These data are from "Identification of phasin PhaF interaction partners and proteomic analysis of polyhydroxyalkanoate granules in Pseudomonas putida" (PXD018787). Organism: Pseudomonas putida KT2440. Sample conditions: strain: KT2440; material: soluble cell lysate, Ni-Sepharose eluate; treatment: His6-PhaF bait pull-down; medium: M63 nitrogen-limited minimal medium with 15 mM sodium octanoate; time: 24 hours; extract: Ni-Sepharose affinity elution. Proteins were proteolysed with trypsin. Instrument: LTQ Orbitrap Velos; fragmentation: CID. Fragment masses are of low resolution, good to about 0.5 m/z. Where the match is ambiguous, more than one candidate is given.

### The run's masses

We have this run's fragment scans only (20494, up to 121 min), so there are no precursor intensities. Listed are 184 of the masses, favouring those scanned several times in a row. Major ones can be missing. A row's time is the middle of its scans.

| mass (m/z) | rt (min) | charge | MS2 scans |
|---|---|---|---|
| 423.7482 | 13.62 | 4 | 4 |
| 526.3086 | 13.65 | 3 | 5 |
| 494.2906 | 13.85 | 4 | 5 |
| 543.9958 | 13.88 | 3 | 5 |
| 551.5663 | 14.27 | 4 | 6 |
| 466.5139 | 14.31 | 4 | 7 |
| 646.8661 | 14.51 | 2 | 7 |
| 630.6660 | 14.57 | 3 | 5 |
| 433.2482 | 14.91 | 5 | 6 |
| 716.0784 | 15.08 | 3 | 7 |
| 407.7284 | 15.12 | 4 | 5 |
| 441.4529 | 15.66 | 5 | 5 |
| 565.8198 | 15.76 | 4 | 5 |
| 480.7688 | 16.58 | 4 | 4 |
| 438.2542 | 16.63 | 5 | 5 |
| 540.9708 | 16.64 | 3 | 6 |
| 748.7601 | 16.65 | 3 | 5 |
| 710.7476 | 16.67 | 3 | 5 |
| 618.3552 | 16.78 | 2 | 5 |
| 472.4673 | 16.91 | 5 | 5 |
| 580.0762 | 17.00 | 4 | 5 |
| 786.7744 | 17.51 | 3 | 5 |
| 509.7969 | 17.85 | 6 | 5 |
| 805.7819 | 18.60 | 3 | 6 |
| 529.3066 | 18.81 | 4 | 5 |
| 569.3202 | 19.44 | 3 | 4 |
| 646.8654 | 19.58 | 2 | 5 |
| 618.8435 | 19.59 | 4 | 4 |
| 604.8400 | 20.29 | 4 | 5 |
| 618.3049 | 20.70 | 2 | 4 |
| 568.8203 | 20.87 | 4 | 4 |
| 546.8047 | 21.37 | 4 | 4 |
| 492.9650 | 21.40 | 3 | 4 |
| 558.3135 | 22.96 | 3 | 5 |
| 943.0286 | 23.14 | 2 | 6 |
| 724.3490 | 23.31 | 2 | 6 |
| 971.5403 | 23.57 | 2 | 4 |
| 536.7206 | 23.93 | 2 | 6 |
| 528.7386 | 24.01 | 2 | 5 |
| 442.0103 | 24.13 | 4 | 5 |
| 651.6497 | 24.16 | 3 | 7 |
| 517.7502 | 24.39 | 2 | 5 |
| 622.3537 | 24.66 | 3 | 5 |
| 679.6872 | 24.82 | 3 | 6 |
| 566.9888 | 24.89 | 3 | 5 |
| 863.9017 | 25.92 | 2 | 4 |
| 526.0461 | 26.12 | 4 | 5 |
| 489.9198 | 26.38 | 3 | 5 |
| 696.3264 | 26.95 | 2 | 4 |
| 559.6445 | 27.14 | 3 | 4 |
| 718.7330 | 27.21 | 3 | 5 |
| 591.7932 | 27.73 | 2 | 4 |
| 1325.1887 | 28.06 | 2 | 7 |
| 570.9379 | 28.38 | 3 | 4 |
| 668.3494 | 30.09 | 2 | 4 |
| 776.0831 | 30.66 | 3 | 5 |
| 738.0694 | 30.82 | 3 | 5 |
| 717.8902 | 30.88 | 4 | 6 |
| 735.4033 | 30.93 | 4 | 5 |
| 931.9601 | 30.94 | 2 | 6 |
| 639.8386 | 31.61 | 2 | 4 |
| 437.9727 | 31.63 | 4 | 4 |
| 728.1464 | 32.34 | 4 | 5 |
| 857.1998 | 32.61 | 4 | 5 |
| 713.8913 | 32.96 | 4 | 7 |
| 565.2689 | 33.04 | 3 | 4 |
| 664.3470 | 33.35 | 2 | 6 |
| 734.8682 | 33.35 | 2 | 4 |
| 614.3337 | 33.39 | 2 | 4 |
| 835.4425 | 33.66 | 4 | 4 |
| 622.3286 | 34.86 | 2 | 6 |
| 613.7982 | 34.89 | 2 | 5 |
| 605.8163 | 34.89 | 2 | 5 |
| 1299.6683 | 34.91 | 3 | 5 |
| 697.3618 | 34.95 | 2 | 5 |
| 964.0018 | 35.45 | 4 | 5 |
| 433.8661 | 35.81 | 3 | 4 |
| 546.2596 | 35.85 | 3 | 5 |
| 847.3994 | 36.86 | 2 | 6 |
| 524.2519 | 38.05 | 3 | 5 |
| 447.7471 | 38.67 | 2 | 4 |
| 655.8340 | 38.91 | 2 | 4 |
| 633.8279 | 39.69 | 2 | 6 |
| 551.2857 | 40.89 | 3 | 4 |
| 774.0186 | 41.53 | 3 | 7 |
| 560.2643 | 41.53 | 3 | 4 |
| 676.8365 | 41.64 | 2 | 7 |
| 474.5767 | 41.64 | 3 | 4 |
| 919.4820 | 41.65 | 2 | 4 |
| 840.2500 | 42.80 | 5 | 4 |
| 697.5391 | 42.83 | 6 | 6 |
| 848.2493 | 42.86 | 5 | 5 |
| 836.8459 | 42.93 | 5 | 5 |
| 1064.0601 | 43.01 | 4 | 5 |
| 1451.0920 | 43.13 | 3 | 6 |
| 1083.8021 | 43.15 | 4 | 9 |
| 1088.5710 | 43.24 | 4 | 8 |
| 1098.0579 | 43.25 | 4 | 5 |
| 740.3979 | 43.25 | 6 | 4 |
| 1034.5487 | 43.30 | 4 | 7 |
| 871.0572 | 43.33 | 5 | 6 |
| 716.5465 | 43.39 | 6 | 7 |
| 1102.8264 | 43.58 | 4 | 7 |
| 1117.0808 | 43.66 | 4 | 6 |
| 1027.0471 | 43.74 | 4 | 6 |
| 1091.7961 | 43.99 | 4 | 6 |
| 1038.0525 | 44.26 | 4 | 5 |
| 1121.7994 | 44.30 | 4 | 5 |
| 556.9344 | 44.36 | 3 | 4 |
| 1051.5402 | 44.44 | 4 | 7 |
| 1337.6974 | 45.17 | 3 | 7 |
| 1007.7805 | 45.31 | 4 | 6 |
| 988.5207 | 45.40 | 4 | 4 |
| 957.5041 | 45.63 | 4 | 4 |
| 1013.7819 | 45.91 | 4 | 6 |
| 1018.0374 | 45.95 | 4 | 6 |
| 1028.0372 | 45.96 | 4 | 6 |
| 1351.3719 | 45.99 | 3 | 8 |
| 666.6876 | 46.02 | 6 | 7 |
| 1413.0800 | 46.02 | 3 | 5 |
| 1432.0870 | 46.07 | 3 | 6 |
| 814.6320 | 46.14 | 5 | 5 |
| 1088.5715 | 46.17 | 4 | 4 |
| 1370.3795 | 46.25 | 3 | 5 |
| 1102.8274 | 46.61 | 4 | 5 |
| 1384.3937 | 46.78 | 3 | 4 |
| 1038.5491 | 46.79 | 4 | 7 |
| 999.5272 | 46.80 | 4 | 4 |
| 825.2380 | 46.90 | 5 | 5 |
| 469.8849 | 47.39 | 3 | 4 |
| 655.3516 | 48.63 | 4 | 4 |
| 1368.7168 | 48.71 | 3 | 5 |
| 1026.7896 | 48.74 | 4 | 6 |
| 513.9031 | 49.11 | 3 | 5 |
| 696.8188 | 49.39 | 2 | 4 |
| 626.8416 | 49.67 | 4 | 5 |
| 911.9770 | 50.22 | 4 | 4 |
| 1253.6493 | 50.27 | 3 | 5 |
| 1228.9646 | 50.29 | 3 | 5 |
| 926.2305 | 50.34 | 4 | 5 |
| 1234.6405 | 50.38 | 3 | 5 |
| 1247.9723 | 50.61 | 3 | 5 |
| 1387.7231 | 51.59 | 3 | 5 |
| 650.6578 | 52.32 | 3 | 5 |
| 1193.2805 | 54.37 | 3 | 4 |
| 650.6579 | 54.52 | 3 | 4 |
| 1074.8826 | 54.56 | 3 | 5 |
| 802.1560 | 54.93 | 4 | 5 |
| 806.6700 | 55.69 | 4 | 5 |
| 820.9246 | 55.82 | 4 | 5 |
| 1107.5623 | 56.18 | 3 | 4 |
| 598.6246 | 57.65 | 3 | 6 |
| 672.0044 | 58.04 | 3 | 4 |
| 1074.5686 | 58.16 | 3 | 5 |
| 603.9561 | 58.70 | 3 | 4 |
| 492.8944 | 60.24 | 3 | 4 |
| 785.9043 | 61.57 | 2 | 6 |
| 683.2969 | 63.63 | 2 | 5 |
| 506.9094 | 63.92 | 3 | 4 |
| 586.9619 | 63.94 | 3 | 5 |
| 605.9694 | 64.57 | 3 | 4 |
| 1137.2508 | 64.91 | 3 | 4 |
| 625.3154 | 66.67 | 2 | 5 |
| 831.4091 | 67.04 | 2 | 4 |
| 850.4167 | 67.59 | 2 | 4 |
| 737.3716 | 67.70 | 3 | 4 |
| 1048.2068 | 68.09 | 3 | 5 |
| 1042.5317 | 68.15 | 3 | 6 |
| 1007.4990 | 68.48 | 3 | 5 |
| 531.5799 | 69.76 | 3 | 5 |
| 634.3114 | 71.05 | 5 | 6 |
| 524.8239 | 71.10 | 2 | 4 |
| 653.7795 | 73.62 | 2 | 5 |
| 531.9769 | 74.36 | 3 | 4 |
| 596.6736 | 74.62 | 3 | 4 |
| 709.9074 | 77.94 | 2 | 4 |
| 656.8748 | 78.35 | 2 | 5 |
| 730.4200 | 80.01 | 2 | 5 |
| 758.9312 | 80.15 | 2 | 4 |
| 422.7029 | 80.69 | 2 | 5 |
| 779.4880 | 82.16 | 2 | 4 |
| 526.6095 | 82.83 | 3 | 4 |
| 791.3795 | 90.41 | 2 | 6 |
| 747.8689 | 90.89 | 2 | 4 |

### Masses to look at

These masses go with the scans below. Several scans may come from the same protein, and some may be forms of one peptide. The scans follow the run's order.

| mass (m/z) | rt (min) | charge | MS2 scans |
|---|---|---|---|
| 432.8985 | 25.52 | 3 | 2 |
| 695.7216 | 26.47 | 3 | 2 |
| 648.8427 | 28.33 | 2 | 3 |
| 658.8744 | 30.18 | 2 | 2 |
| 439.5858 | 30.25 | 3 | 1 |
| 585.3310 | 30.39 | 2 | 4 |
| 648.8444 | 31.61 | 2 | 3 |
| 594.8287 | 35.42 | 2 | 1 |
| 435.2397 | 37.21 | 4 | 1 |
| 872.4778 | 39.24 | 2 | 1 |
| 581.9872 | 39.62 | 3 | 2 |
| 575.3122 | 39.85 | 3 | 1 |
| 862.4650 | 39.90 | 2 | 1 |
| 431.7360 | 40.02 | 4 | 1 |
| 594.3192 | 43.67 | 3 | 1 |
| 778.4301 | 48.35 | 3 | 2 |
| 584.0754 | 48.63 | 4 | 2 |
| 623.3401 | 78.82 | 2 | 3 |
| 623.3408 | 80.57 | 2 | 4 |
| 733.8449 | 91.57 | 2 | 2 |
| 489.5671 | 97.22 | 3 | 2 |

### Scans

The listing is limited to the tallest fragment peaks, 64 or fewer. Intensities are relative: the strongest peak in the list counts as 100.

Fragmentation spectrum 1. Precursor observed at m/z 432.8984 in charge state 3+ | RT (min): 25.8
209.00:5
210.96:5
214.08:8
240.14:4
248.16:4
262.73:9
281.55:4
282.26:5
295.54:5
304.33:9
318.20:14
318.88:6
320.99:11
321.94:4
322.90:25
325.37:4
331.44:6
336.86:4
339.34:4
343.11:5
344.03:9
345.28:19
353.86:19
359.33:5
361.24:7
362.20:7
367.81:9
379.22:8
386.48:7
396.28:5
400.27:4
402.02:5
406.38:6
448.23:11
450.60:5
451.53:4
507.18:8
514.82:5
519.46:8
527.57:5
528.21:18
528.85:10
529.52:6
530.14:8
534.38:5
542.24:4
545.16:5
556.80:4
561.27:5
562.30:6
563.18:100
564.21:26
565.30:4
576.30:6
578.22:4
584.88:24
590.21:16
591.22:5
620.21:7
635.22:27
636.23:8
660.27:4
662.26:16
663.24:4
Match: (+57.02)-ALHQQVDSLTK - 75%; ALH(+57.02)QQVDSLTK - 10%
The fragments leave the site open.
Protein: Polyhydroxyalkanoate granule-associated protein GA2 (PP_5007, Q88D21), if the peptide is right
Peaks accounted for, taking the likeliest candidate: 563.18 is y5, 635.22 is b5, 564.21 is y5+i, 584.88 is y10²⁺, 528.21 is y9²⁺, 662.26 is y6, 318.20 is b5²⁺, 448.23 is y4, 367.81 is b6²⁺, 379.22 is b3, 636.23 is b5+i, 214.08 is a2, 507.18 is b4, 343.11 is y3-H2O, 663.24 is y6+i, 248.16 is y2

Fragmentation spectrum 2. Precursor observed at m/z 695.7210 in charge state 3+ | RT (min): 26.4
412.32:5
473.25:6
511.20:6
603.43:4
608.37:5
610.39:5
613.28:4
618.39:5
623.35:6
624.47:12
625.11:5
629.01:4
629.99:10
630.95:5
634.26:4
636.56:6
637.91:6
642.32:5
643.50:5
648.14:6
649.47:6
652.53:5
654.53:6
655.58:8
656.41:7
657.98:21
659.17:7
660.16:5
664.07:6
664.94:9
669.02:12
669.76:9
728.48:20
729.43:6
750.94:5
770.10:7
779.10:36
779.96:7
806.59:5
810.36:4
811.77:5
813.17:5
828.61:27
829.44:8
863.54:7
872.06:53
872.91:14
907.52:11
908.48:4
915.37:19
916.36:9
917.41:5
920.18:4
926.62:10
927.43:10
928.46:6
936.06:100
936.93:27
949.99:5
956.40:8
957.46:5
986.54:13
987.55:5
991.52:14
Match: LTGASVTPISSRAAATKPAASK - 99%
Protein: Polyhydroxyalkanoate granule-associated protein GA2 (PP_5007, Q88D21)
Peaks accounted for: 936.06 is y20²⁺, 872.06 is y18²⁺, 779.10 is y16²⁺, 828.61 is y17²⁺, 657.98 is y21³⁺, 728.48 is y15²⁺, 915.37 is y10, 986.54 is y21²⁺, 624.47 is y20³⁺, 907.52 is y19²⁺, 927.43 is b10, 926.62 is b20²⁺, 916.36 is y10+i, 473.25 is y5, 511.20 is b6-H2O, 928.46 is b10+i

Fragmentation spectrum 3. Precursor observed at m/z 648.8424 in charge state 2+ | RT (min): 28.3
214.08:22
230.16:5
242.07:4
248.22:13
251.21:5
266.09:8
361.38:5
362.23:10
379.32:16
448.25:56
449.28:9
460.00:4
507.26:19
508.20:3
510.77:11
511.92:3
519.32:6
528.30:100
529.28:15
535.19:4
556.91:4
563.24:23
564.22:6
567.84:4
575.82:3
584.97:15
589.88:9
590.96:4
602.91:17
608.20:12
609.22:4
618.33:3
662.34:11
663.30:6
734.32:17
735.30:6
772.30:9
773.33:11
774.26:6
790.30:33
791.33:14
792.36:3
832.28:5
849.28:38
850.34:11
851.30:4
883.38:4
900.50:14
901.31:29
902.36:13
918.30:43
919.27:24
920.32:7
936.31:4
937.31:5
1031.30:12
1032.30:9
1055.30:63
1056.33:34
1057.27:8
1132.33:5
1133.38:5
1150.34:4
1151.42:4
Match: (+57.02)-ALHQQVDSLTK - 90%
Protein: Polyhydroxyalkanoate granule-associated protein GA2 (PP_5007, Q88D21)
Peaks accounted for: 528.30 is y9²⁺, 1055.30 is y9, 448.25 is y4, 918.30 is y8, 849.28 is b7, 1056.33 is y9+i, 790.30 is y7, 901.31 is y8-NH3, 919.27 is y8+i, 563.24 is y5, 214.08 is a2, 507.26 is b4, 734.32 is b6, 379.32 is b3, 584.97 is y10²⁺, 900.50 is y8-H2O, 791.33 is y7+i, 248.22 is y2, 902.36 is y8-NH3+i, 850.34 is b7+i, 662.34 is y6, 773.33 is y7-NH3, 772.30 is y7-H2O, 449.28 is y4+i, 735.30 is b6+i, 663.30 is y6+i, 564.22 is y5+i, 774.26 is y7-NH3+i, 1133.38 is b10-NH3, 230.16 is y2-H2O, 832.28 is b7-NH3, 242.07 is b2, 936.31 is b8, 618.33 is b5-NH3, 508.20 is b4+i

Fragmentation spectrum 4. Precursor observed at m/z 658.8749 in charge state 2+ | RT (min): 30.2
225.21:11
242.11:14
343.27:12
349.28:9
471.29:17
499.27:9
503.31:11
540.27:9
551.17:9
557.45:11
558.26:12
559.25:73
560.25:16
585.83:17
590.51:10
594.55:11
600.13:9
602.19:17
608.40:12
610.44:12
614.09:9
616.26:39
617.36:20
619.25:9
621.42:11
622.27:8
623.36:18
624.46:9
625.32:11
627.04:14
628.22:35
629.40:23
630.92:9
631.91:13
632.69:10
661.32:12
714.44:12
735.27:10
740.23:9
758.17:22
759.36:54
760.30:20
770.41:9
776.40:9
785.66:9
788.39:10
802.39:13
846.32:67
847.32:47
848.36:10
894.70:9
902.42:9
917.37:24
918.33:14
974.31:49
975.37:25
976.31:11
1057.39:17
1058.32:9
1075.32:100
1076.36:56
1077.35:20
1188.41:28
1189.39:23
Match: KLTGASVTPISSR - 99%
Protein: Polyhydroxyalkanoate granule-associated protein GA2 (PP_5007, Q88D21)
Peaks accounted for: 1075.32 is y11, 559.25 is y5, 846.32 is y8, 1076.36 is y11+i, 759.36 is y7, 974.31 is y10, 847.32 is y8+i, 1188.41 is y12, 975.37 is y10+i, 917.37 is y9, 1189.39 is y12+i, 758.17 is b8, 760.30 is y7+i, 471.29 is b5, 1057.39 is y11-H2O, 560.25 is y5+i, 918.33 is y9+i, 242.11 is b2, 558.26 is b6, 343.27 is b3, 540.27 is b6-H2O, 349.28 is y3, 1058.32 is y11-H2O+i, 740.23 is b8-H2O

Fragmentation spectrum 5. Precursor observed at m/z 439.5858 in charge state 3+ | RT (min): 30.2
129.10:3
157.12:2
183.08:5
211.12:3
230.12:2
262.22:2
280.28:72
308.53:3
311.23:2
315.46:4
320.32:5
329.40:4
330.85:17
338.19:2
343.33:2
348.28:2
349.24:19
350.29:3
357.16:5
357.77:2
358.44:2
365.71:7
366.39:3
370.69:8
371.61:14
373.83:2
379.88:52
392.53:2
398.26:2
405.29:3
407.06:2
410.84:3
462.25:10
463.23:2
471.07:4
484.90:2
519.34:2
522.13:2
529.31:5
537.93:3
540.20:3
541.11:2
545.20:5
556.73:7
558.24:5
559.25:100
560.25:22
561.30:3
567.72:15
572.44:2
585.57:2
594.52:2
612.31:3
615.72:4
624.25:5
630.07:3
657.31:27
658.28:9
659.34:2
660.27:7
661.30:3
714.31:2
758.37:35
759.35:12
Same neutral mass as scan 4, in a different charge state and at about the same time. The peaks in common include scan 4's b6, b8, y3 and y5.
Match: KLTGASVTPISSR - 99%
Protein: Polyhydroxyalkanoate granule-associated protein GA2 (PP_5007, Q88D21)
Peaks accounted for: 559.25 is y5, 379.88 is b8²⁺, 758.37 is b8, 657.31 is b7, 560.25 is y5+i, 349.24 is y3, 330.85 is y6²⁺, 462.25 is y4, 658.28 is b7+i, 370.69 is b8-H2O²⁺, 660.27 is y6, 558.24 is b6, 540.20 is b6-H2O, 661.30 is y6+i, 350.29 is y3+i, 463.23 is y4+i, 484.90 is b10²⁺, 262.22 is y2

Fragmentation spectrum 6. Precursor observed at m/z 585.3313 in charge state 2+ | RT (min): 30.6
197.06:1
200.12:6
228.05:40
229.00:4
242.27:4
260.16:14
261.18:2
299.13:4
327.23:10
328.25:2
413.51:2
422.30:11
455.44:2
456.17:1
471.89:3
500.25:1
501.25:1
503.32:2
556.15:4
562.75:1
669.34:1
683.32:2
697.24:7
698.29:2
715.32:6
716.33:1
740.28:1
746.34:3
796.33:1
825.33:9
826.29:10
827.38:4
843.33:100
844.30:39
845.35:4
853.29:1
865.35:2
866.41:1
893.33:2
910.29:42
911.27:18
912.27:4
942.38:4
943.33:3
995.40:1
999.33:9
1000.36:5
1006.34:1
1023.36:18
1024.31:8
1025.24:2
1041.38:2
Match: (+57.02)-LGVPSRNEIK - 85%
Protein: Polyhydroxyalkanoate granule-associated protein GA2 (PP_5007, Q88D21)
Peaks accounted for: 843.33 is y7, 910.29 is b8, 228.05 is b2, 844.30 is y7+i, 911.27 is b8+i, 1023.36 is b9, 260.16 is y2, 422.30 is y7²⁺, 327.23 is b3, 826.29 is y7-NH3, 825.33 is y7-H2O, 999.33 is y9, 1024.31 is b9+i, 200.12 is a2, 1000.36 is y9+i, 942.38 is y8, 827.38 is y7-NH3+i, 299.13 is a3, 471.89 is y8²⁺, 746.34 is y6, 943.33 is y8+i

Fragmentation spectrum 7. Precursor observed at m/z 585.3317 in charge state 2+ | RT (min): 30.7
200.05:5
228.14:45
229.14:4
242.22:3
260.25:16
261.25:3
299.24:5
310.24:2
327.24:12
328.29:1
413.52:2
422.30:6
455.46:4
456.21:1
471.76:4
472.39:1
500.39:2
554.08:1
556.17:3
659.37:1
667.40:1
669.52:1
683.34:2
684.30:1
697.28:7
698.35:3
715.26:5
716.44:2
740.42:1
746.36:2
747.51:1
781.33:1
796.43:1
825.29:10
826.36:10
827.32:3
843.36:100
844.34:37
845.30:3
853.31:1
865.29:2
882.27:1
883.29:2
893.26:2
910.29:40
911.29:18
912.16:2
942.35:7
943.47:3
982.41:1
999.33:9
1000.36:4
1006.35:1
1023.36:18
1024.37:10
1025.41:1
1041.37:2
The same precursor as scan 6 and at about the same time. Recurring here: that scan's b9, y2, y6, y7, y7²⁺, y8, y8²⁺ and y9.
Match: (+57.02)-LGVPSRNEIK - 85%
Protein: Polyhydroxyalkanoate granule-associated protein GA2 (PP_5007, Q88D21)
Peaks accounted for: 843.36 is y7, 228.14 is b2, 910.29 is b8, 844.34 is y7+i, 911.29 is b8+i, 1023.36 is b9, 260.25 is y2, 327.24 is b3, 1024.37 is b9+i, 826.36 is y7-NH3, 825.29 is y7-H2O, 999.33 is y9, 942.35 is y8, 422.30 is y7²⁺, 200.05 is a2, 299.24 is a3, 1000.36 is y9+i, 471.76 is y8²⁺, 943.47 is y8+i, 827.32 is y7-NH3+i, 242.22 is y2-H2O, 746.36 is y6

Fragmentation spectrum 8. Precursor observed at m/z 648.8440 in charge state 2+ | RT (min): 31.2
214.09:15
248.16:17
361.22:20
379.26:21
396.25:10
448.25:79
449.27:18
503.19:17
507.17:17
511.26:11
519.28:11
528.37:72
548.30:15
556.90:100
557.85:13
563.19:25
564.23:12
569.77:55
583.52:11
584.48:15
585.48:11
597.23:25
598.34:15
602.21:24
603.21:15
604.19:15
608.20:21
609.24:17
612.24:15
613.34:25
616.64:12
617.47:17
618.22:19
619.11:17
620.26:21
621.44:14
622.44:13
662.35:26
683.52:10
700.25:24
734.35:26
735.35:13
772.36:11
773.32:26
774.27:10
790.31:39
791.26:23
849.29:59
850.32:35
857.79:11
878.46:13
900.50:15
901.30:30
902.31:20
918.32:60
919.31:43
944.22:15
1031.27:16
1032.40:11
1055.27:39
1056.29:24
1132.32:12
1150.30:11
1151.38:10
Same precursor as scan 3, but 3 min later. The peaks in common include that scan's y2, y4, y5, y6, y7, y8, y9 and y9²⁺.
Match: (+57.02)-ALHQQVDSLTK - 65%; ALH(+57.02)QQVDSLTK - 10%
The fragments leave the site open.
Protein: Polyhydroxyalkanoate granule-associated protein GA2 (PP_5007, Q88D21), if the peptide is right
Peaks accounted for, taking the likeliest candidate: 448.25 is y4, 528.37 is y9²⁺, 918.32 is y8, 849.29 is b7, 919.31 is y8+i, 1055.27 is y9, 790.31 is y7, 850.32 is b7+i, 662.35 is y6, 734.35 is b6, 773.32 is y7-NH3, 563.19 is y5, 1056.29 is y9+i, 791.26 is y7+i, 379.26 is b3, 361.22 is y3, 618.22 is b5-NH3, 449.27 is y4+i, 507.17 is b4, 248.16 is y2, 214.09 is a2, 735.35 is b6+i, 564.23 is y5+i, 772.36 is y7-H2O, 774.27 is y7-NH3+i

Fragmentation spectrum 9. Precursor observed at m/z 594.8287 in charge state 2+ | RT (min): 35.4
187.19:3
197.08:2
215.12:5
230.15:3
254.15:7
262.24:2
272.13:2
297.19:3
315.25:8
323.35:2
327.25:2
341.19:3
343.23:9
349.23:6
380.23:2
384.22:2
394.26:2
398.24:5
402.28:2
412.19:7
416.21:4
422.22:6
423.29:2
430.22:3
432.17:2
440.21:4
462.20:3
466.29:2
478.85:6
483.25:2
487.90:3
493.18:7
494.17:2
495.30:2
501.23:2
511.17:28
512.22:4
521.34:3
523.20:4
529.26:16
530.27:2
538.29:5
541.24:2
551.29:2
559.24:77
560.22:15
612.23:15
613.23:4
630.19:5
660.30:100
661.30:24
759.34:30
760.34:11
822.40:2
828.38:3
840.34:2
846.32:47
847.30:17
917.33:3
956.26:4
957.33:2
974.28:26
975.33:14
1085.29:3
Against scan 4, the neutral mass is about 128.09 Da lighter. Shared peaks include scan 4's y3, y5, y7, y8, y9 and y10. Shifted by that mass: scan 4's b3 to 215.12 (b2 here), b5 to 343.23 (b4 here), b6 to 430.22 (b5 here), b8 to 630.19 (b7 here).
Match: LTGASVTPISSR - 99%
Protein: Polyhydroxyalkanoate granule-associated protein GA2 (PP_5007, Q88D21)
Peaks accounted for: 660.30 is y6, 559.24 is y5, 846.32 is y8, 759.34 is y7, 511.17 is b6-H2O, 974.28 is y10, 661.30 is y6+i, 847.30 is y8+i, 529.26 is b6, 612.23 is b7-H2O, 560.22 is y5+i, 975.33 is y10+i, 760.34 is y7+i, 343.23 is b4, 315.25 is a4, 254.15 is b3-H2O, 412.19 is b5-H2O, 349.23 is y3, 538.29 is y11²⁺, 630.19 is b7, 215.12 is b2, 512.22 is b6-H2O+i, 613.23 is b7-H2O+i, 917.33 is y9, 187.19 is a2, 430.22 is b5, 487.90 is y10²⁺, 462.20 is y4, 828.38 is y8-H2O, 530.27 is b6+i, 501.23 is a6, 380.23 is y7²⁺

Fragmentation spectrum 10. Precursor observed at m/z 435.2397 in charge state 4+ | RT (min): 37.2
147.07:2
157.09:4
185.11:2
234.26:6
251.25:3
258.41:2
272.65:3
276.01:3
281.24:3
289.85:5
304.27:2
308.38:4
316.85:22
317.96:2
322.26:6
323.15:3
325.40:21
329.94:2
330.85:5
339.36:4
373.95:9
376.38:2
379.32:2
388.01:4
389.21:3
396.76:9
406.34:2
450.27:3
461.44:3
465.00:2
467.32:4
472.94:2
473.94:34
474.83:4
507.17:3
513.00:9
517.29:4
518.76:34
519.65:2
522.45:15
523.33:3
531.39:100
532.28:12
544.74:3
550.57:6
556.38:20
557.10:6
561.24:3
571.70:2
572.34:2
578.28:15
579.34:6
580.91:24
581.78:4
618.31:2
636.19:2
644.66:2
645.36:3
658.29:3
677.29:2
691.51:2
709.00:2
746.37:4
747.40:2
Match: ALHQQVDSLTKQIEK - 99%
Protein: Polyhydroxyalkanoate granule-associated protein GA2 (PP_5007, Q88D21)
Peaks accounted for: 531.39 is y9²⁺, 518.76 is y13³⁺, 473.94 is y8²⁺, 580.91 is y10²⁺, 556.38 is y14³⁺, 578.28 is b5, 522.45 is y9-H2O²⁺, 373.95 is y6²⁺, 396.76 is b7²⁺, 322.26 is b3, 579.34 is b5+i, 746.37 is y6, 157.09 is a2, 517.29 is y4, 645.36 is y5, 450.27 is b4, 276.01 is y2, 147.07 is y1, 185.11 is b2, 677.29 is b6, 747.40 is y6+i

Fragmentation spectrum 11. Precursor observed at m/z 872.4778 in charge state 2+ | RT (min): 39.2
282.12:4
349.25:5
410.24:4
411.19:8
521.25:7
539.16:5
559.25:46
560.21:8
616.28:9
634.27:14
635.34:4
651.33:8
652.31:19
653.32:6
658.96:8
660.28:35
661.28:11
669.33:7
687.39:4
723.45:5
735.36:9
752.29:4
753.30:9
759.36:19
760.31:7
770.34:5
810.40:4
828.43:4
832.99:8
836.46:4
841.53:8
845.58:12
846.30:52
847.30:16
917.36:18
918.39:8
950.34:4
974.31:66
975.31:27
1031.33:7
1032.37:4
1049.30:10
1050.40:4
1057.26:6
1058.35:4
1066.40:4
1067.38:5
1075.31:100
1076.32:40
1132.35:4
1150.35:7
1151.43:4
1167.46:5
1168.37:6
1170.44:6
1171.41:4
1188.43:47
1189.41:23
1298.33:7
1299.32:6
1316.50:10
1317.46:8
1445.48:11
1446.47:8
Match: (+57.02)-QIEKLTGASVTPISSR - 20%; QIE(+57.02)KLTGASVTPISSR - 10%
The fragments leave the site open.
Protein: Polyhydroxyalkanoate granule-associated protein GA2 (PP_5007, Q88D21), if the peptide is right
Peaks accounted for, taking the likeliest candidate: 1075.31 is y11, 974.31 is y10, 846.30 is y8, 1188.43 is y12, 559.25 is y5, 1076.32 is y11+i, 660.28 is y6, 975.31 is y10+i, 1189.41 is y12+i, 652.31 is b5-NH3, 759.36 is y7, 917.36 is y9, 847.30 is y8+i, 661.28 is y6+i, 1445.48 is y14, 1316.50 is y13, 753.30 is b6-NH3, 1446.47 is y14+i, 651.33 is b5-H2O, 658.96 is y13²⁺, 918.39 is y9+i, 560.21 is y5+i, 1317.46 is y13+i, 411.19 is b3-NH3, 760.31 is y7+i, 669.33 is b5, 1170.44 is y12-H2O, 653.32 is b5-NH3+i, 1168.37 is b11-NH3, 1057.26 is y11-H2O, 1167.46 is b11-H2O, 539.16 is b4-NH3, 1067.38 is b10-NH3, 723.45 is y14²⁺, 770.34 is b6, 752.29 is b6-H2O, 810.40 is b7-NH3, 828.43 is y8-H2O, 1066.40 is b10-H2O, 282.12 is b2-NH3

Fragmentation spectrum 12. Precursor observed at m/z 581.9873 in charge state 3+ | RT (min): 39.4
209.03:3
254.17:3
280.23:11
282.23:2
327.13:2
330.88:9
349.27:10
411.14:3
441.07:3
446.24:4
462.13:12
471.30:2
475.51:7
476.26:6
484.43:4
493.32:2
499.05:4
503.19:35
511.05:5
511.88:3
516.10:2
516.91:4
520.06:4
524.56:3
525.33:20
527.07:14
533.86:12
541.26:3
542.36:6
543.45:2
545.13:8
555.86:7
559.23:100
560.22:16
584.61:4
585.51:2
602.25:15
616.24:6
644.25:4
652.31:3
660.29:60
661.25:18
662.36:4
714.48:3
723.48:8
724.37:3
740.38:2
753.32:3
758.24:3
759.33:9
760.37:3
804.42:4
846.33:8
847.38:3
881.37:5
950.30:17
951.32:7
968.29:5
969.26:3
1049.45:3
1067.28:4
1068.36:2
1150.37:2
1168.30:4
Compared with scan 5, the neutral mass is about 427.20 Da heavier. The peaks in common include scan 5's y3, y4, y5, y6 and y6²⁺.
Match: (+57.02)-QIEKLTGASVTPISSR - 50%
Protein: Polyhydroxyalkanoate granule-associated protein GA2 (PP_5007, Q88D21), if the peptide is right
Peaks accounted for: 559.23 is y5, 660.29 is y6, 661.25 is y6+i, 560.22 is y5+i, 533.86 is b10-H2O²⁺, 462.13 is y4, 280.23 is y5²⁺, 349.27 is y3, 759.33 is y7, 330.88 is y6²⁺, 846.33 is y8, 723.48 is y14²⁺, 881.37 is b8-NH3, 753.32 is b6-NH3, 847.38 is y8+i, 411.14 is b3-NH3, 652.31 is b5-NH3, 541.26 is y5-H2O, 760.37 is y7+i, 493.32 is b9²⁺

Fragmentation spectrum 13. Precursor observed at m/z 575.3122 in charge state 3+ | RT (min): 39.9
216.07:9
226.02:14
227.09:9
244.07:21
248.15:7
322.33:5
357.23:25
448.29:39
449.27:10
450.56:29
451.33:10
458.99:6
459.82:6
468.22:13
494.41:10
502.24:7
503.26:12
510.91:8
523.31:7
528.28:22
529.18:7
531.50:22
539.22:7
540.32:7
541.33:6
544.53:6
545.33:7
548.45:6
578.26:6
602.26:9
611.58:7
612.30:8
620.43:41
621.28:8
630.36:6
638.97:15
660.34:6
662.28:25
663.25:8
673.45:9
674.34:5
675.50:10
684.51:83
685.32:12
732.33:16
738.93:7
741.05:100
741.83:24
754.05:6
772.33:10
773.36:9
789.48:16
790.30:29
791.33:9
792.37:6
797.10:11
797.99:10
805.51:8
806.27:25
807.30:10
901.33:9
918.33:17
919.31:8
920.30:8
Against scan 3, this peptide measures about 427.24 Da heavier. Recurring here: that scan's y2, y4, y6, y7 and y8. Shifted by that mass: scan 3's b3 to 806.27 (b7 here).
Match: NEIKALHQQVDSLTK - 99%
Protein: Polyhydroxyalkanoate granule-associated protein GA2 (PP_5007, Q88D21)
Peaks accounted for: 741.05 is y13²⁺, 684.51 is y12²⁺, 620.43 is y11²⁺, 448.29 is y4, 790.30 is y7, 357.23 is b3, 662.28 is y6, 806.27 is b7, 528.28 is y9²⁺ or a5, 244.07 is b2, 918.33 is y8, 789.48 is b14²⁺, 638.97 is b11²⁺, 226.02 is b2-H2O, 468.22 is b4-NH3 or b8²⁺, 807.30 is b7+i, 494.41 is y13³⁺, 449.27 is y4+i, 673.45 is b12-H2O²⁺, 216.07 is a2, 791.33 is y7+i, 919.31 is y8+i, 663.25 is y6+i, 805.51 is y14²⁺, 738.93 is b13²⁺, 539.22 is b5-NH3, 248.15 is y2

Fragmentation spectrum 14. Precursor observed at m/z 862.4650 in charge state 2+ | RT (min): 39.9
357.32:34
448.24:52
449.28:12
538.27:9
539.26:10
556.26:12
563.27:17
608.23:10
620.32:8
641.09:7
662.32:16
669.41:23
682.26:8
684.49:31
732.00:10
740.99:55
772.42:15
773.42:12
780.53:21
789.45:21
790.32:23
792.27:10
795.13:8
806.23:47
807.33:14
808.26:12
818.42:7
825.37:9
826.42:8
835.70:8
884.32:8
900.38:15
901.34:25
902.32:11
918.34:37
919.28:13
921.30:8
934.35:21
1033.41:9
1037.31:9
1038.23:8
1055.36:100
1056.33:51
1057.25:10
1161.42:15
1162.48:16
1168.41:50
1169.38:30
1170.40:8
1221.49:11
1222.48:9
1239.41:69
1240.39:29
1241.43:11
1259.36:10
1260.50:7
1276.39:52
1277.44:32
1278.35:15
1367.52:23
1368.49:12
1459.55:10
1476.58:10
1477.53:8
Same neutral mass as scan 13, in a different charge state and at about the same time. Recurring here: scan 13's b7, y4, y6, y7, y8, y11²⁺, y12²⁺ and y13²⁺.
Match: NEIKALHQQVDSLTK - 99%
Protein: Polyhydroxyalkanoate granule-associated protein GA2 (PP_5007, Q88D21)
Peaks accounted for: 1055.36 is y9, 1239.41 is y11, 740.99 is y13²⁺, 1276.39 is b11, 448.24 is y4, 1056.33 is y9+i, 1168.41 is y10, 806.23 is b7, 918.34 is y8, 357.32 is b3, 1277.44 is b11+i, 684.49 is y12²⁺, 1169.38 is y10+i, 1240.39 is y11+i, 901.34 is y8-NH3, 790.32 is y7, 669.41 is b6, 1367.52 is y12, 934.35 is b8, 789.45 is b14²⁺ or b7-NH3, 563.27 is y5, 662.32 is y6, 1161.42 is b10, 900.38 is y8-H2O, 807.33 is b7+i, 919.28 is y8+i, 449.28 is y4+i, 1368.49 is y12+i, 556.26 is b5, 1221.49 is y11-H2O, 902.32 is y8-NH3+i, 1259.36 is b11-NH3, 539.26 is b5-NH3, 1476.58 is b13, 1459.55 is b13-NH3, 1037.31 is y9-H2O, 1222.48 is y11-H2O+i, 538.27 is b5-H2O, 1477.53 is b13+i, 682.26 is b12²⁺, 620.32 is y11²⁺, 1260.50 is b11-NH3+i, 641.09 is a6

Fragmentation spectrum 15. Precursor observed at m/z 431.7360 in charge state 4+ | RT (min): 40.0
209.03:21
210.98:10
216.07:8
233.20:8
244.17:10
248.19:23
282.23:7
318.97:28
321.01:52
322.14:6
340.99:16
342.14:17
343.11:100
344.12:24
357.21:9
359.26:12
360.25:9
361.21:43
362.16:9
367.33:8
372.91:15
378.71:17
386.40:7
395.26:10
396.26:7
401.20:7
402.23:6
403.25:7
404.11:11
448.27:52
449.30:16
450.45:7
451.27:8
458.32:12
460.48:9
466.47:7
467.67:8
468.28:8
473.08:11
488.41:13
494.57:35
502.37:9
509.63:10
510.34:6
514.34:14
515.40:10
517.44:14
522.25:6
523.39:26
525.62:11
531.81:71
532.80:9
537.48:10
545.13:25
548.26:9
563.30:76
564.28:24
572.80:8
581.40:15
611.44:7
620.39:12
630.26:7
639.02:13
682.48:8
Same neutral mass as scan 13, at another charge and at about the same time. The peaks in common include that scan's b2, b3, b11²⁺, y2, y4, y11²⁺ and y13³⁺.
Match: NEIKALHQQVDSLTK - 99%
Protein: Polyhydroxyalkanoate granule-associated protein GA2 (PP_5007, Q88D21)
Peaks accounted for: 563.30 is y5, 531.81 is b9²⁺, 448.27 is y4, 361.21 is y3, 494.57 is y13³⁺, 564.28 is y5+i, 248.19 is y2, 449.30 is y4+i, 581.40 is b10²⁺, 639.02 is b11²⁺, 620.39 is y11²⁺, 244.17 is b2, 362.16 is y3+i, 357.21 is b3, 467.67 is b8²⁺, 216.07 is a2, 682.48 is b12²⁺, 282.23 is y5²⁺

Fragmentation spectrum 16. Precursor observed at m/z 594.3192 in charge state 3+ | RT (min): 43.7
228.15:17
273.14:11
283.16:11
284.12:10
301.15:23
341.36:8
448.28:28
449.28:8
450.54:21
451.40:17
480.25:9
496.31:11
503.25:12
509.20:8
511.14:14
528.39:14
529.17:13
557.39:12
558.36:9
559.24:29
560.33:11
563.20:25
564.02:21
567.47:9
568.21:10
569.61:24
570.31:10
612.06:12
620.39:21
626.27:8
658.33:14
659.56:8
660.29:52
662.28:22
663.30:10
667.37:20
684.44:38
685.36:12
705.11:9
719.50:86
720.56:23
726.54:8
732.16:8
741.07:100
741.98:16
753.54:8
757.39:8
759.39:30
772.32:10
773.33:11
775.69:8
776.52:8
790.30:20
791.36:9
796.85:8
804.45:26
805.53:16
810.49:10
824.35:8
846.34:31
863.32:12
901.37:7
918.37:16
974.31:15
Against scan 14, the neutral mass is about 57.02 Da heavier. The peaks in common include that scan's y4, y5, y6, y7, y8, y11²⁺, y12²⁺ and y13²⁺. Shifted by that mass: scan 14's b7 to 863.32.
Match: (+57.02)-NEIKALHQQVDSLTK - 55%; NE(+57.02)IKALHQQVDSLTK - 25%
The fragments leave the site open.
Protein: Polyhydroxyalkanoate granule-associated protein GA2 (PP_5007, Q88D21), if the peptide is right
Peaks accounted for, taking the likeliest candidate: 741.07 is y13²⁺, 684.44 is y12²⁺, 448.28 is y4, 563.20 is y5, 662.28 is y6, 620.39 is y11²⁺, 790.30 is y7, 667.37 is b11²⁺, 918.37 is y8, 528.39 is y9²⁺, 863.32 is b7, 496.31 is b8²⁺, 773.33 is y7-NH3, 663.30 is y6+i, 791.36 is y7+i, 449.28 is y4+i, 901.37 is y8-NH3

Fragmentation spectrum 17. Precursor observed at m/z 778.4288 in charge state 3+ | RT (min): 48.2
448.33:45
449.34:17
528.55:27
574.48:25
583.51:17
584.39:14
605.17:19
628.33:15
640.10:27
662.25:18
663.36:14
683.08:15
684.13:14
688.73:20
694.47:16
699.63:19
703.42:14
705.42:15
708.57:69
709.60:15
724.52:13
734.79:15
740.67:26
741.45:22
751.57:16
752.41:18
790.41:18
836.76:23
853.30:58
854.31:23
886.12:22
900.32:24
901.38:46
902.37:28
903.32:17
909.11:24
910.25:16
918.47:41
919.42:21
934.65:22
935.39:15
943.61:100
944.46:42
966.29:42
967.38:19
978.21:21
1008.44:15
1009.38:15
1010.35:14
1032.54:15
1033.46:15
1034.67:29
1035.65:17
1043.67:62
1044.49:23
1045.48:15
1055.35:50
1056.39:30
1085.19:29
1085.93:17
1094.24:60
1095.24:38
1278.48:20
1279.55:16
Against scan 14, the neutral mass is about 609.35 Da heavier. The peaks in common include scan 14's y4, y6, y7, y8 and y9. Shifted by that mass: that scan's b3 to 966.29 (b9 here), b6 to 1278.48 (b12 here).
Match: LGVPSRNEIKALHQQVDSLTK - 99%
Protein: Polyhydroxyalkanoate granule-associated protein GA2 (PP_5007, Q88D21)
Peaks accounted for: 943.61 is b17²⁺, 708.57 is b13²⁺, 1043.67 is b19²⁺, 1094.24 is b20²⁺, 853.30 is b8, 1055.35 is y9, 448.33 is y4, 966.29 is b9, 918.47 is y8, 1056.39 is y9+i, 640.10 is b12²⁺, 740.67 is y13²⁺ or y20³⁺, 900.32 is y8-H2O, 854.31 is b8+i, 886.12 is b16²⁺, 919.42 is y8+i, 1278.48 is b12, 967.38 is b9+i, 790.41 is y7, 662.25 is y6, 583.51 is b11²⁺, 449.34 is y4+i, 1279.55 is b12+i, 1032.54 is y18²⁺

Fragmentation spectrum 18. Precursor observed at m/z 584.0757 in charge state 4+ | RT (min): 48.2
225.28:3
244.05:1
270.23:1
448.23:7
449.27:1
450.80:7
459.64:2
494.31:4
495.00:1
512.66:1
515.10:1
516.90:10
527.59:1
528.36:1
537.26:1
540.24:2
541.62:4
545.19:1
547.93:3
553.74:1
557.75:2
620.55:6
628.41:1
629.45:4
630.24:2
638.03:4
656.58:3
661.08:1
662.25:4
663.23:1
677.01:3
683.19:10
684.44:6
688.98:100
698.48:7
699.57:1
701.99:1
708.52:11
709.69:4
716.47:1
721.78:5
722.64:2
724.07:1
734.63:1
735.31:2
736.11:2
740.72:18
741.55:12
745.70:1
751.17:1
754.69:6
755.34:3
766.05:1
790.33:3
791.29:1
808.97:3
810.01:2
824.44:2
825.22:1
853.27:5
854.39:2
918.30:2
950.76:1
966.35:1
The same neutral mass as scan 17, at another charge and at about the same time. The peaks in common include scan 17's b8, b13²⁺, y4, y6 and y7.
Match: LGVPSRNEIKALHQQVDSLTK - 99%
Protein: Polyhydroxyalkanoate granule-associated protein GA2 (PP_5007, Q88D21)
Peaks accounted for: 688.98 is y18³⁺, 740.72 is y13²⁺ or y20³⁺, 708.52 is b13²⁺, 683.19 is y18-NH3³⁺ or y18-H2O³⁺, 448.23 is y4, 620.55 is y11²⁺, 853.27 is b8, 662.25 is y6, 790.33 is y7, 547.93 is b10²⁺, 854.39 is b8+i, 791.29 is y7+i, 663.23 is y6+i, 449.27 is y4+i

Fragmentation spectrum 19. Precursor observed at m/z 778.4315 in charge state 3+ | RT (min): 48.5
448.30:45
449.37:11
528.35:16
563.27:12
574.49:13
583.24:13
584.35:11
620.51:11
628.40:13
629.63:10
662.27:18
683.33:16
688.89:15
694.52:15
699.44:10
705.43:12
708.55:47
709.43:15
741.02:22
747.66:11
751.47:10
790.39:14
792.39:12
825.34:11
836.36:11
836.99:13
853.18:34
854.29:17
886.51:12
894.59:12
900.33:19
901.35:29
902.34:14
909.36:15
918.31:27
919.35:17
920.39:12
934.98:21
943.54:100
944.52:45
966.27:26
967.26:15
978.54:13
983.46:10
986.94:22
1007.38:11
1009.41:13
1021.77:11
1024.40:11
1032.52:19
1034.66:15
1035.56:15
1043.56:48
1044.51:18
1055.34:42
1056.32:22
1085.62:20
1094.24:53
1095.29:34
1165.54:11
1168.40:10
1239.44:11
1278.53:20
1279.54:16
Same neutral mass as scan 18, at another charge and at about the same time. The peaks in common include that scan's b8, b13²⁺, y4, y6, y7 and y11²⁺.
Match: LGVPSRNEIKALHQQVDSLTK - 99%
Protein: Polyhydroxyalkanoate granule-associated protein GA2 (PP_5007, Q88D21)
Peaks accounted for: 943.54 is b17²⁺, 1094.24 is b20²⁺ or b10, 1043.56 is b19²⁺, 708.55 is b13²⁺, 448.30 is y4, 1055.34 is y9, 853.18 is b8, 918.31 is y8, 966.27 is b9, 1056.32 is y9+i, 986.94 is b18²⁺, 741.02 is y13²⁺, 1278.53 is b12, 900.33 is y8-H2O, 1032.52 is y18²⁺, 662.27 is y6, 854.29 is b8+i, 919.35 is y8+i, 1279.54 is b12+i, 967.26 is b9+i, 790.39 is y7, 583.24 is b11²⁺, 563.27 is y5, 449.37 is y4+i, 836.36 is b15²⁺ or b8-NH3, 1165.54 is b11, 620.51 is y11²⁺, 1239.44 is y11, 1168.40 is y10

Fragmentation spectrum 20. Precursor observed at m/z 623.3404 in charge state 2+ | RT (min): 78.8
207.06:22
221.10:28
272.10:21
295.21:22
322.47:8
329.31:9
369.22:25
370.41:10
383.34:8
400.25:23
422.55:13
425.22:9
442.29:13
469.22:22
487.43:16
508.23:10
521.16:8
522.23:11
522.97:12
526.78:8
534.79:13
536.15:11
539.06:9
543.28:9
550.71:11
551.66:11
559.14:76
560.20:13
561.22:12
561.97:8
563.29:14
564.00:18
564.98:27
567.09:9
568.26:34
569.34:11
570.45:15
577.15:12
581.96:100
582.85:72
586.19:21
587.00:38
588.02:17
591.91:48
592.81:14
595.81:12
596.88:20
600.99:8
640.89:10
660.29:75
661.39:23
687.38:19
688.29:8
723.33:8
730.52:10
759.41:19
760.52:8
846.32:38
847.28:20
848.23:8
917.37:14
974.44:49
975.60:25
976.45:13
Compared with scan 9, the neutral mass is about 57.02 Da heavier. Shared peaks include that scan's y5, y6, y7, y8, y9 and y10. Moved by the same mass: that scan's b2 to 272.10, b4 to 400.25, b6 to 586.19, b7 to 687.38.
Match: (+57.02)-LTGASVTPISSR - 65%
Protein: Polyhydroxyalkanoate granule-associated protein GA2 (PP_5007, Q88D21), if the peptide is right
Peaks accounted for: 559.14 is y5, 660.29 is y6, 974.44 is y10, 846.32 is y8, 568.26 is b6-H2O, 975.60 is y10+i, 400.25 is b4, 661.39 is y6+i, 469.22 is b5-H2O, 272.10 is b2, 586.19 is b6, 847.28 is y8+i, 687.38 is b7, 759.41 is y7, 917.37 is y9, 560.20 is y5+i, 569.34 is b6-H2O+i, 329.31 is b3, 688.29 is b7+i, 760.52 is y7+i

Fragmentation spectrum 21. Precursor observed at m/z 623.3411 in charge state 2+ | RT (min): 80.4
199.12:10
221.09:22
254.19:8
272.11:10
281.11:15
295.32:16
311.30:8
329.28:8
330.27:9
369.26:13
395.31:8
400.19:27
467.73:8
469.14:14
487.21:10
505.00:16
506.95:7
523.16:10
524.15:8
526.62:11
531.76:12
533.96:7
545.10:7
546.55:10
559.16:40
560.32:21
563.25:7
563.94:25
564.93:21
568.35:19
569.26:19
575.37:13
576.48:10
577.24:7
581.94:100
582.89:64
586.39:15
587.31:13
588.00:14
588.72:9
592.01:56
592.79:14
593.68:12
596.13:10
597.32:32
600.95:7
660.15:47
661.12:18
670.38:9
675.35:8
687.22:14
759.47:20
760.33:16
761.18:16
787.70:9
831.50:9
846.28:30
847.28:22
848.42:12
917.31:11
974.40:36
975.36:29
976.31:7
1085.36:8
Against scan 9, this peptide measures about 57.02 Da heavier. Recurring here: that scan's y5, y6, y7, y8, y9 and y10. Shifted by that mass: scan 9's b2 to 272.11, b4 to 400.19, b5 to 487.21, b6 to 586.39, b7 to 687.22.
Match: (+57.02)-LTGASVTPISSR - 70%
Protein: Polyhydroxyalkanoate granule-associated protein GA2 (PP_5007, Q88D21), if the peptide is right
Peaks accounted for: 660.15 is y6, 559.16 is y5, 974.40 is y10, 846.28 is y8, 400.19 is b4, 759.47 is y7, 568.35 is b6-H2O, 661.12 is y6+i, 586.39 is b6, 469.14 is b5-H2O, 687.22 is b7, 917.31 is y9, 272.11 is b2, 487.21 is b5, 329.28 is b3, 254.19 is b2-H2O

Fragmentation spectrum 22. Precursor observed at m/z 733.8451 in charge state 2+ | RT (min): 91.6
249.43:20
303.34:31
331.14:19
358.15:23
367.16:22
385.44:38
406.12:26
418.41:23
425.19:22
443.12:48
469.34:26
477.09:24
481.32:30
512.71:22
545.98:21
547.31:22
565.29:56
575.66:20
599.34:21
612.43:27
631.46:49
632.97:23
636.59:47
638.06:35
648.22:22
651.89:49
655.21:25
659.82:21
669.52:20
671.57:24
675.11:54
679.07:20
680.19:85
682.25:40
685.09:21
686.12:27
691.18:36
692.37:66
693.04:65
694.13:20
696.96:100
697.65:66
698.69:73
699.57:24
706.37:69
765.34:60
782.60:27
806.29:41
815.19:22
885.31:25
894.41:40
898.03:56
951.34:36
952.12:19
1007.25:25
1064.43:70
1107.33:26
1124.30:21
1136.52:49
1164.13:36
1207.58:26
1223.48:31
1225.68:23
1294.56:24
Match: (+57.02)-WSELEEAFDKR - 80%
Protein: Polyhydroxyalkanoate granule-associated protein GA2 (PP_5007, Q88D21), if the peptide is right
Peaks accounted for: 765.34 is y6, 565.29 is y4, 1136.52 is y9, 894.41 is y7, 1223.48 is y10, 612.43 is y10²⁺, 547.31 is y4-H2O, 331.14 is b2

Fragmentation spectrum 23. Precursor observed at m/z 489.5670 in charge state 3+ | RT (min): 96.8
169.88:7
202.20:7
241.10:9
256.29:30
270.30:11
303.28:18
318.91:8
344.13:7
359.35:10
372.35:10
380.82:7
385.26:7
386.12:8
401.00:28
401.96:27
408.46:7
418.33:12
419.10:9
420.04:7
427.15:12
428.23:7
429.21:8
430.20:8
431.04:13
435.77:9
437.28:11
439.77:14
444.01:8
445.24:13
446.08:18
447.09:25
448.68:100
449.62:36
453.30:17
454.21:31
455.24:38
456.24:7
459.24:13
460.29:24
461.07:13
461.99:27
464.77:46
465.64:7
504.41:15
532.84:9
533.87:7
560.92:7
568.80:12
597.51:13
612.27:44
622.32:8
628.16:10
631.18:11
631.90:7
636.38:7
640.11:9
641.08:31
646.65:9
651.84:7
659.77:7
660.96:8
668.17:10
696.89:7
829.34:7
Match: WSELEE(+57.02)AFDKR - 25%; WSELE(+57.02)EAFDKR - 5%
The fragments leave the site open.
Protein: Polyhydroxyalkanoate granule-associated protein GA2 (PP_5007, Q88D21), if the peptide is right
Peaks accounted for, taking the likeliest candidate: 641.08 is y10²⁺, 303.28 is y2, 597.51 is y9²⁺, 418.33 is y3, 532.84 is y8²⁺, 646.65 is b10²⁺, 318.91 is y5²⁺, 636.38 is y5, 385.26 is b3-H2O

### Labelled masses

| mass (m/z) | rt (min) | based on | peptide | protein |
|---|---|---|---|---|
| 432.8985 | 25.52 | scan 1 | (+57.02)-ALHQQVDSLTK (uncertain) | Polyhydroxyalkanoate granule-associated protein GA2 (Q88D21), if the peptide is right |
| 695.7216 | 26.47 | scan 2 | LTGASVTPISSRAAATKPAASK | Polyhydroxyalkanoate granule-associated protein GA2 (Q88D21) |
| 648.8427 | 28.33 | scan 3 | (+57.02)-ALHQQVDSLTK | Polyhydroxyalkanoate granule-associated protein GA2 (Q88D21) |
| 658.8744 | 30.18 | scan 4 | KLTGASVTPISSR | Polyhydroxyalkanoate granule-associated protein GA2 (Q88D21) |
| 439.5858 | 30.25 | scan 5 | KLTGASVTPISSR | Polyhydroxyalkanoate granule-associated protein GA2 (Q88D21) |
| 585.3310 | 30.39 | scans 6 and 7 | (+57.02)-LGVPSRNEIK | Polyhydroxyalkanoate granule-associated protein GA2 (Q88D21) |
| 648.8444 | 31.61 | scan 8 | (+57.02)-ALHQQVDSLTK (uncertain) | Polyhydroxyalkanoate granule-associated protein GA2 (Q88D21), if the peptide is right |
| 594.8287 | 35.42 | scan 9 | LTGASVTPISSR | Polyhydroxyalkanoate granule-associated protein GA2 (Q88D21) |
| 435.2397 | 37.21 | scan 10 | ALHQQVDSLTKQIEK | Polyhydroxyalkanoate granule-associated protein GA2 (Q88D21) |
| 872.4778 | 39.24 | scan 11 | (+57.02)-QIEKLTGASVTPISSR (only a guess) | Polyhydroxyalkanoate granule-associated protein GA2 (Q88D21), if the peptide is right |
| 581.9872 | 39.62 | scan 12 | (+57.02)-QIEKLTGASVTPISSR (uncertain) | Polyhydroxyalkanoate granule-associated protein GA2 (Q88D21), if the peptide is right |
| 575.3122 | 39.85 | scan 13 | NEIKALHQQVDSLTK | Polyhydroxyalkanoate granule-associated protein GA2 (Q88D21) |
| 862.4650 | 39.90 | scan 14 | NEIKALHQQVDSLTK | Polyhydroxyalkanoate granule-associated protein GA2 (Q88D21) |
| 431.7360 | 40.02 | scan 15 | NEIKALHQQVDSLTK | Polyhydroxyalkanoate granule-associated protein GA2 (Q88D21) |
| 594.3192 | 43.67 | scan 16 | (+57.02)-NEIKALHQQVDSLTK (uncertain) | Polyhydroxyalkanoate granule-associated protein GA2 (Q88D21), if the peptide is right |
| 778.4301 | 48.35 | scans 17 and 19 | LGVPSRNEIKALHQQVDSLTK | Polyhydroxyalkanoate granule-associated protein GA2 (Q88D21) |
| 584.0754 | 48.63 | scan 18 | LGVPSRNEIKALHQQVDSLTK | Polyhydroxyalkanoate granule-associated protein GA2 (Q88D21) |
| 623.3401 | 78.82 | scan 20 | (+57.02)-LTGASVTPISSR (uncertain) | Polyhydroxyalkanoate granule-associated protein GA2 (Q88D21), if the peptide is right |
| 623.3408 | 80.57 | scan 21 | (+57.02)-LTGASVTPISSR (uncertain) | Polyhydroxyalkanoate granule-associated protein GA2 (Q88D21), if the peptide is right |
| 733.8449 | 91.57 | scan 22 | (+57.02)-WSELEEAFDKR (uncertain) | Polyhydroxyalkanoate granule-associated protein GA2 (Q88D21), if the peptide is right |
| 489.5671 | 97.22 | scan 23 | WSELEE(+57.02)AFDKR (only a guess) | Polyhydroxyalkanoate granule-associated protein GA2 (Q88D21), if the peptide is right |

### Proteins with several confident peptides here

- Scans 2, 3, 4, 5, 6, 7, 9, 10, 13, 14, 15, 17, 18 and 19: 8 peptides of Polyhydroxyalkanoate granule-associated protein GA2 (PP_5007, Q88D21). These scans cover residues 106-152 of its 261 residues. Scans 1, 8, 11, 12, 16, 20, 21, 22 and 23 may belong here too.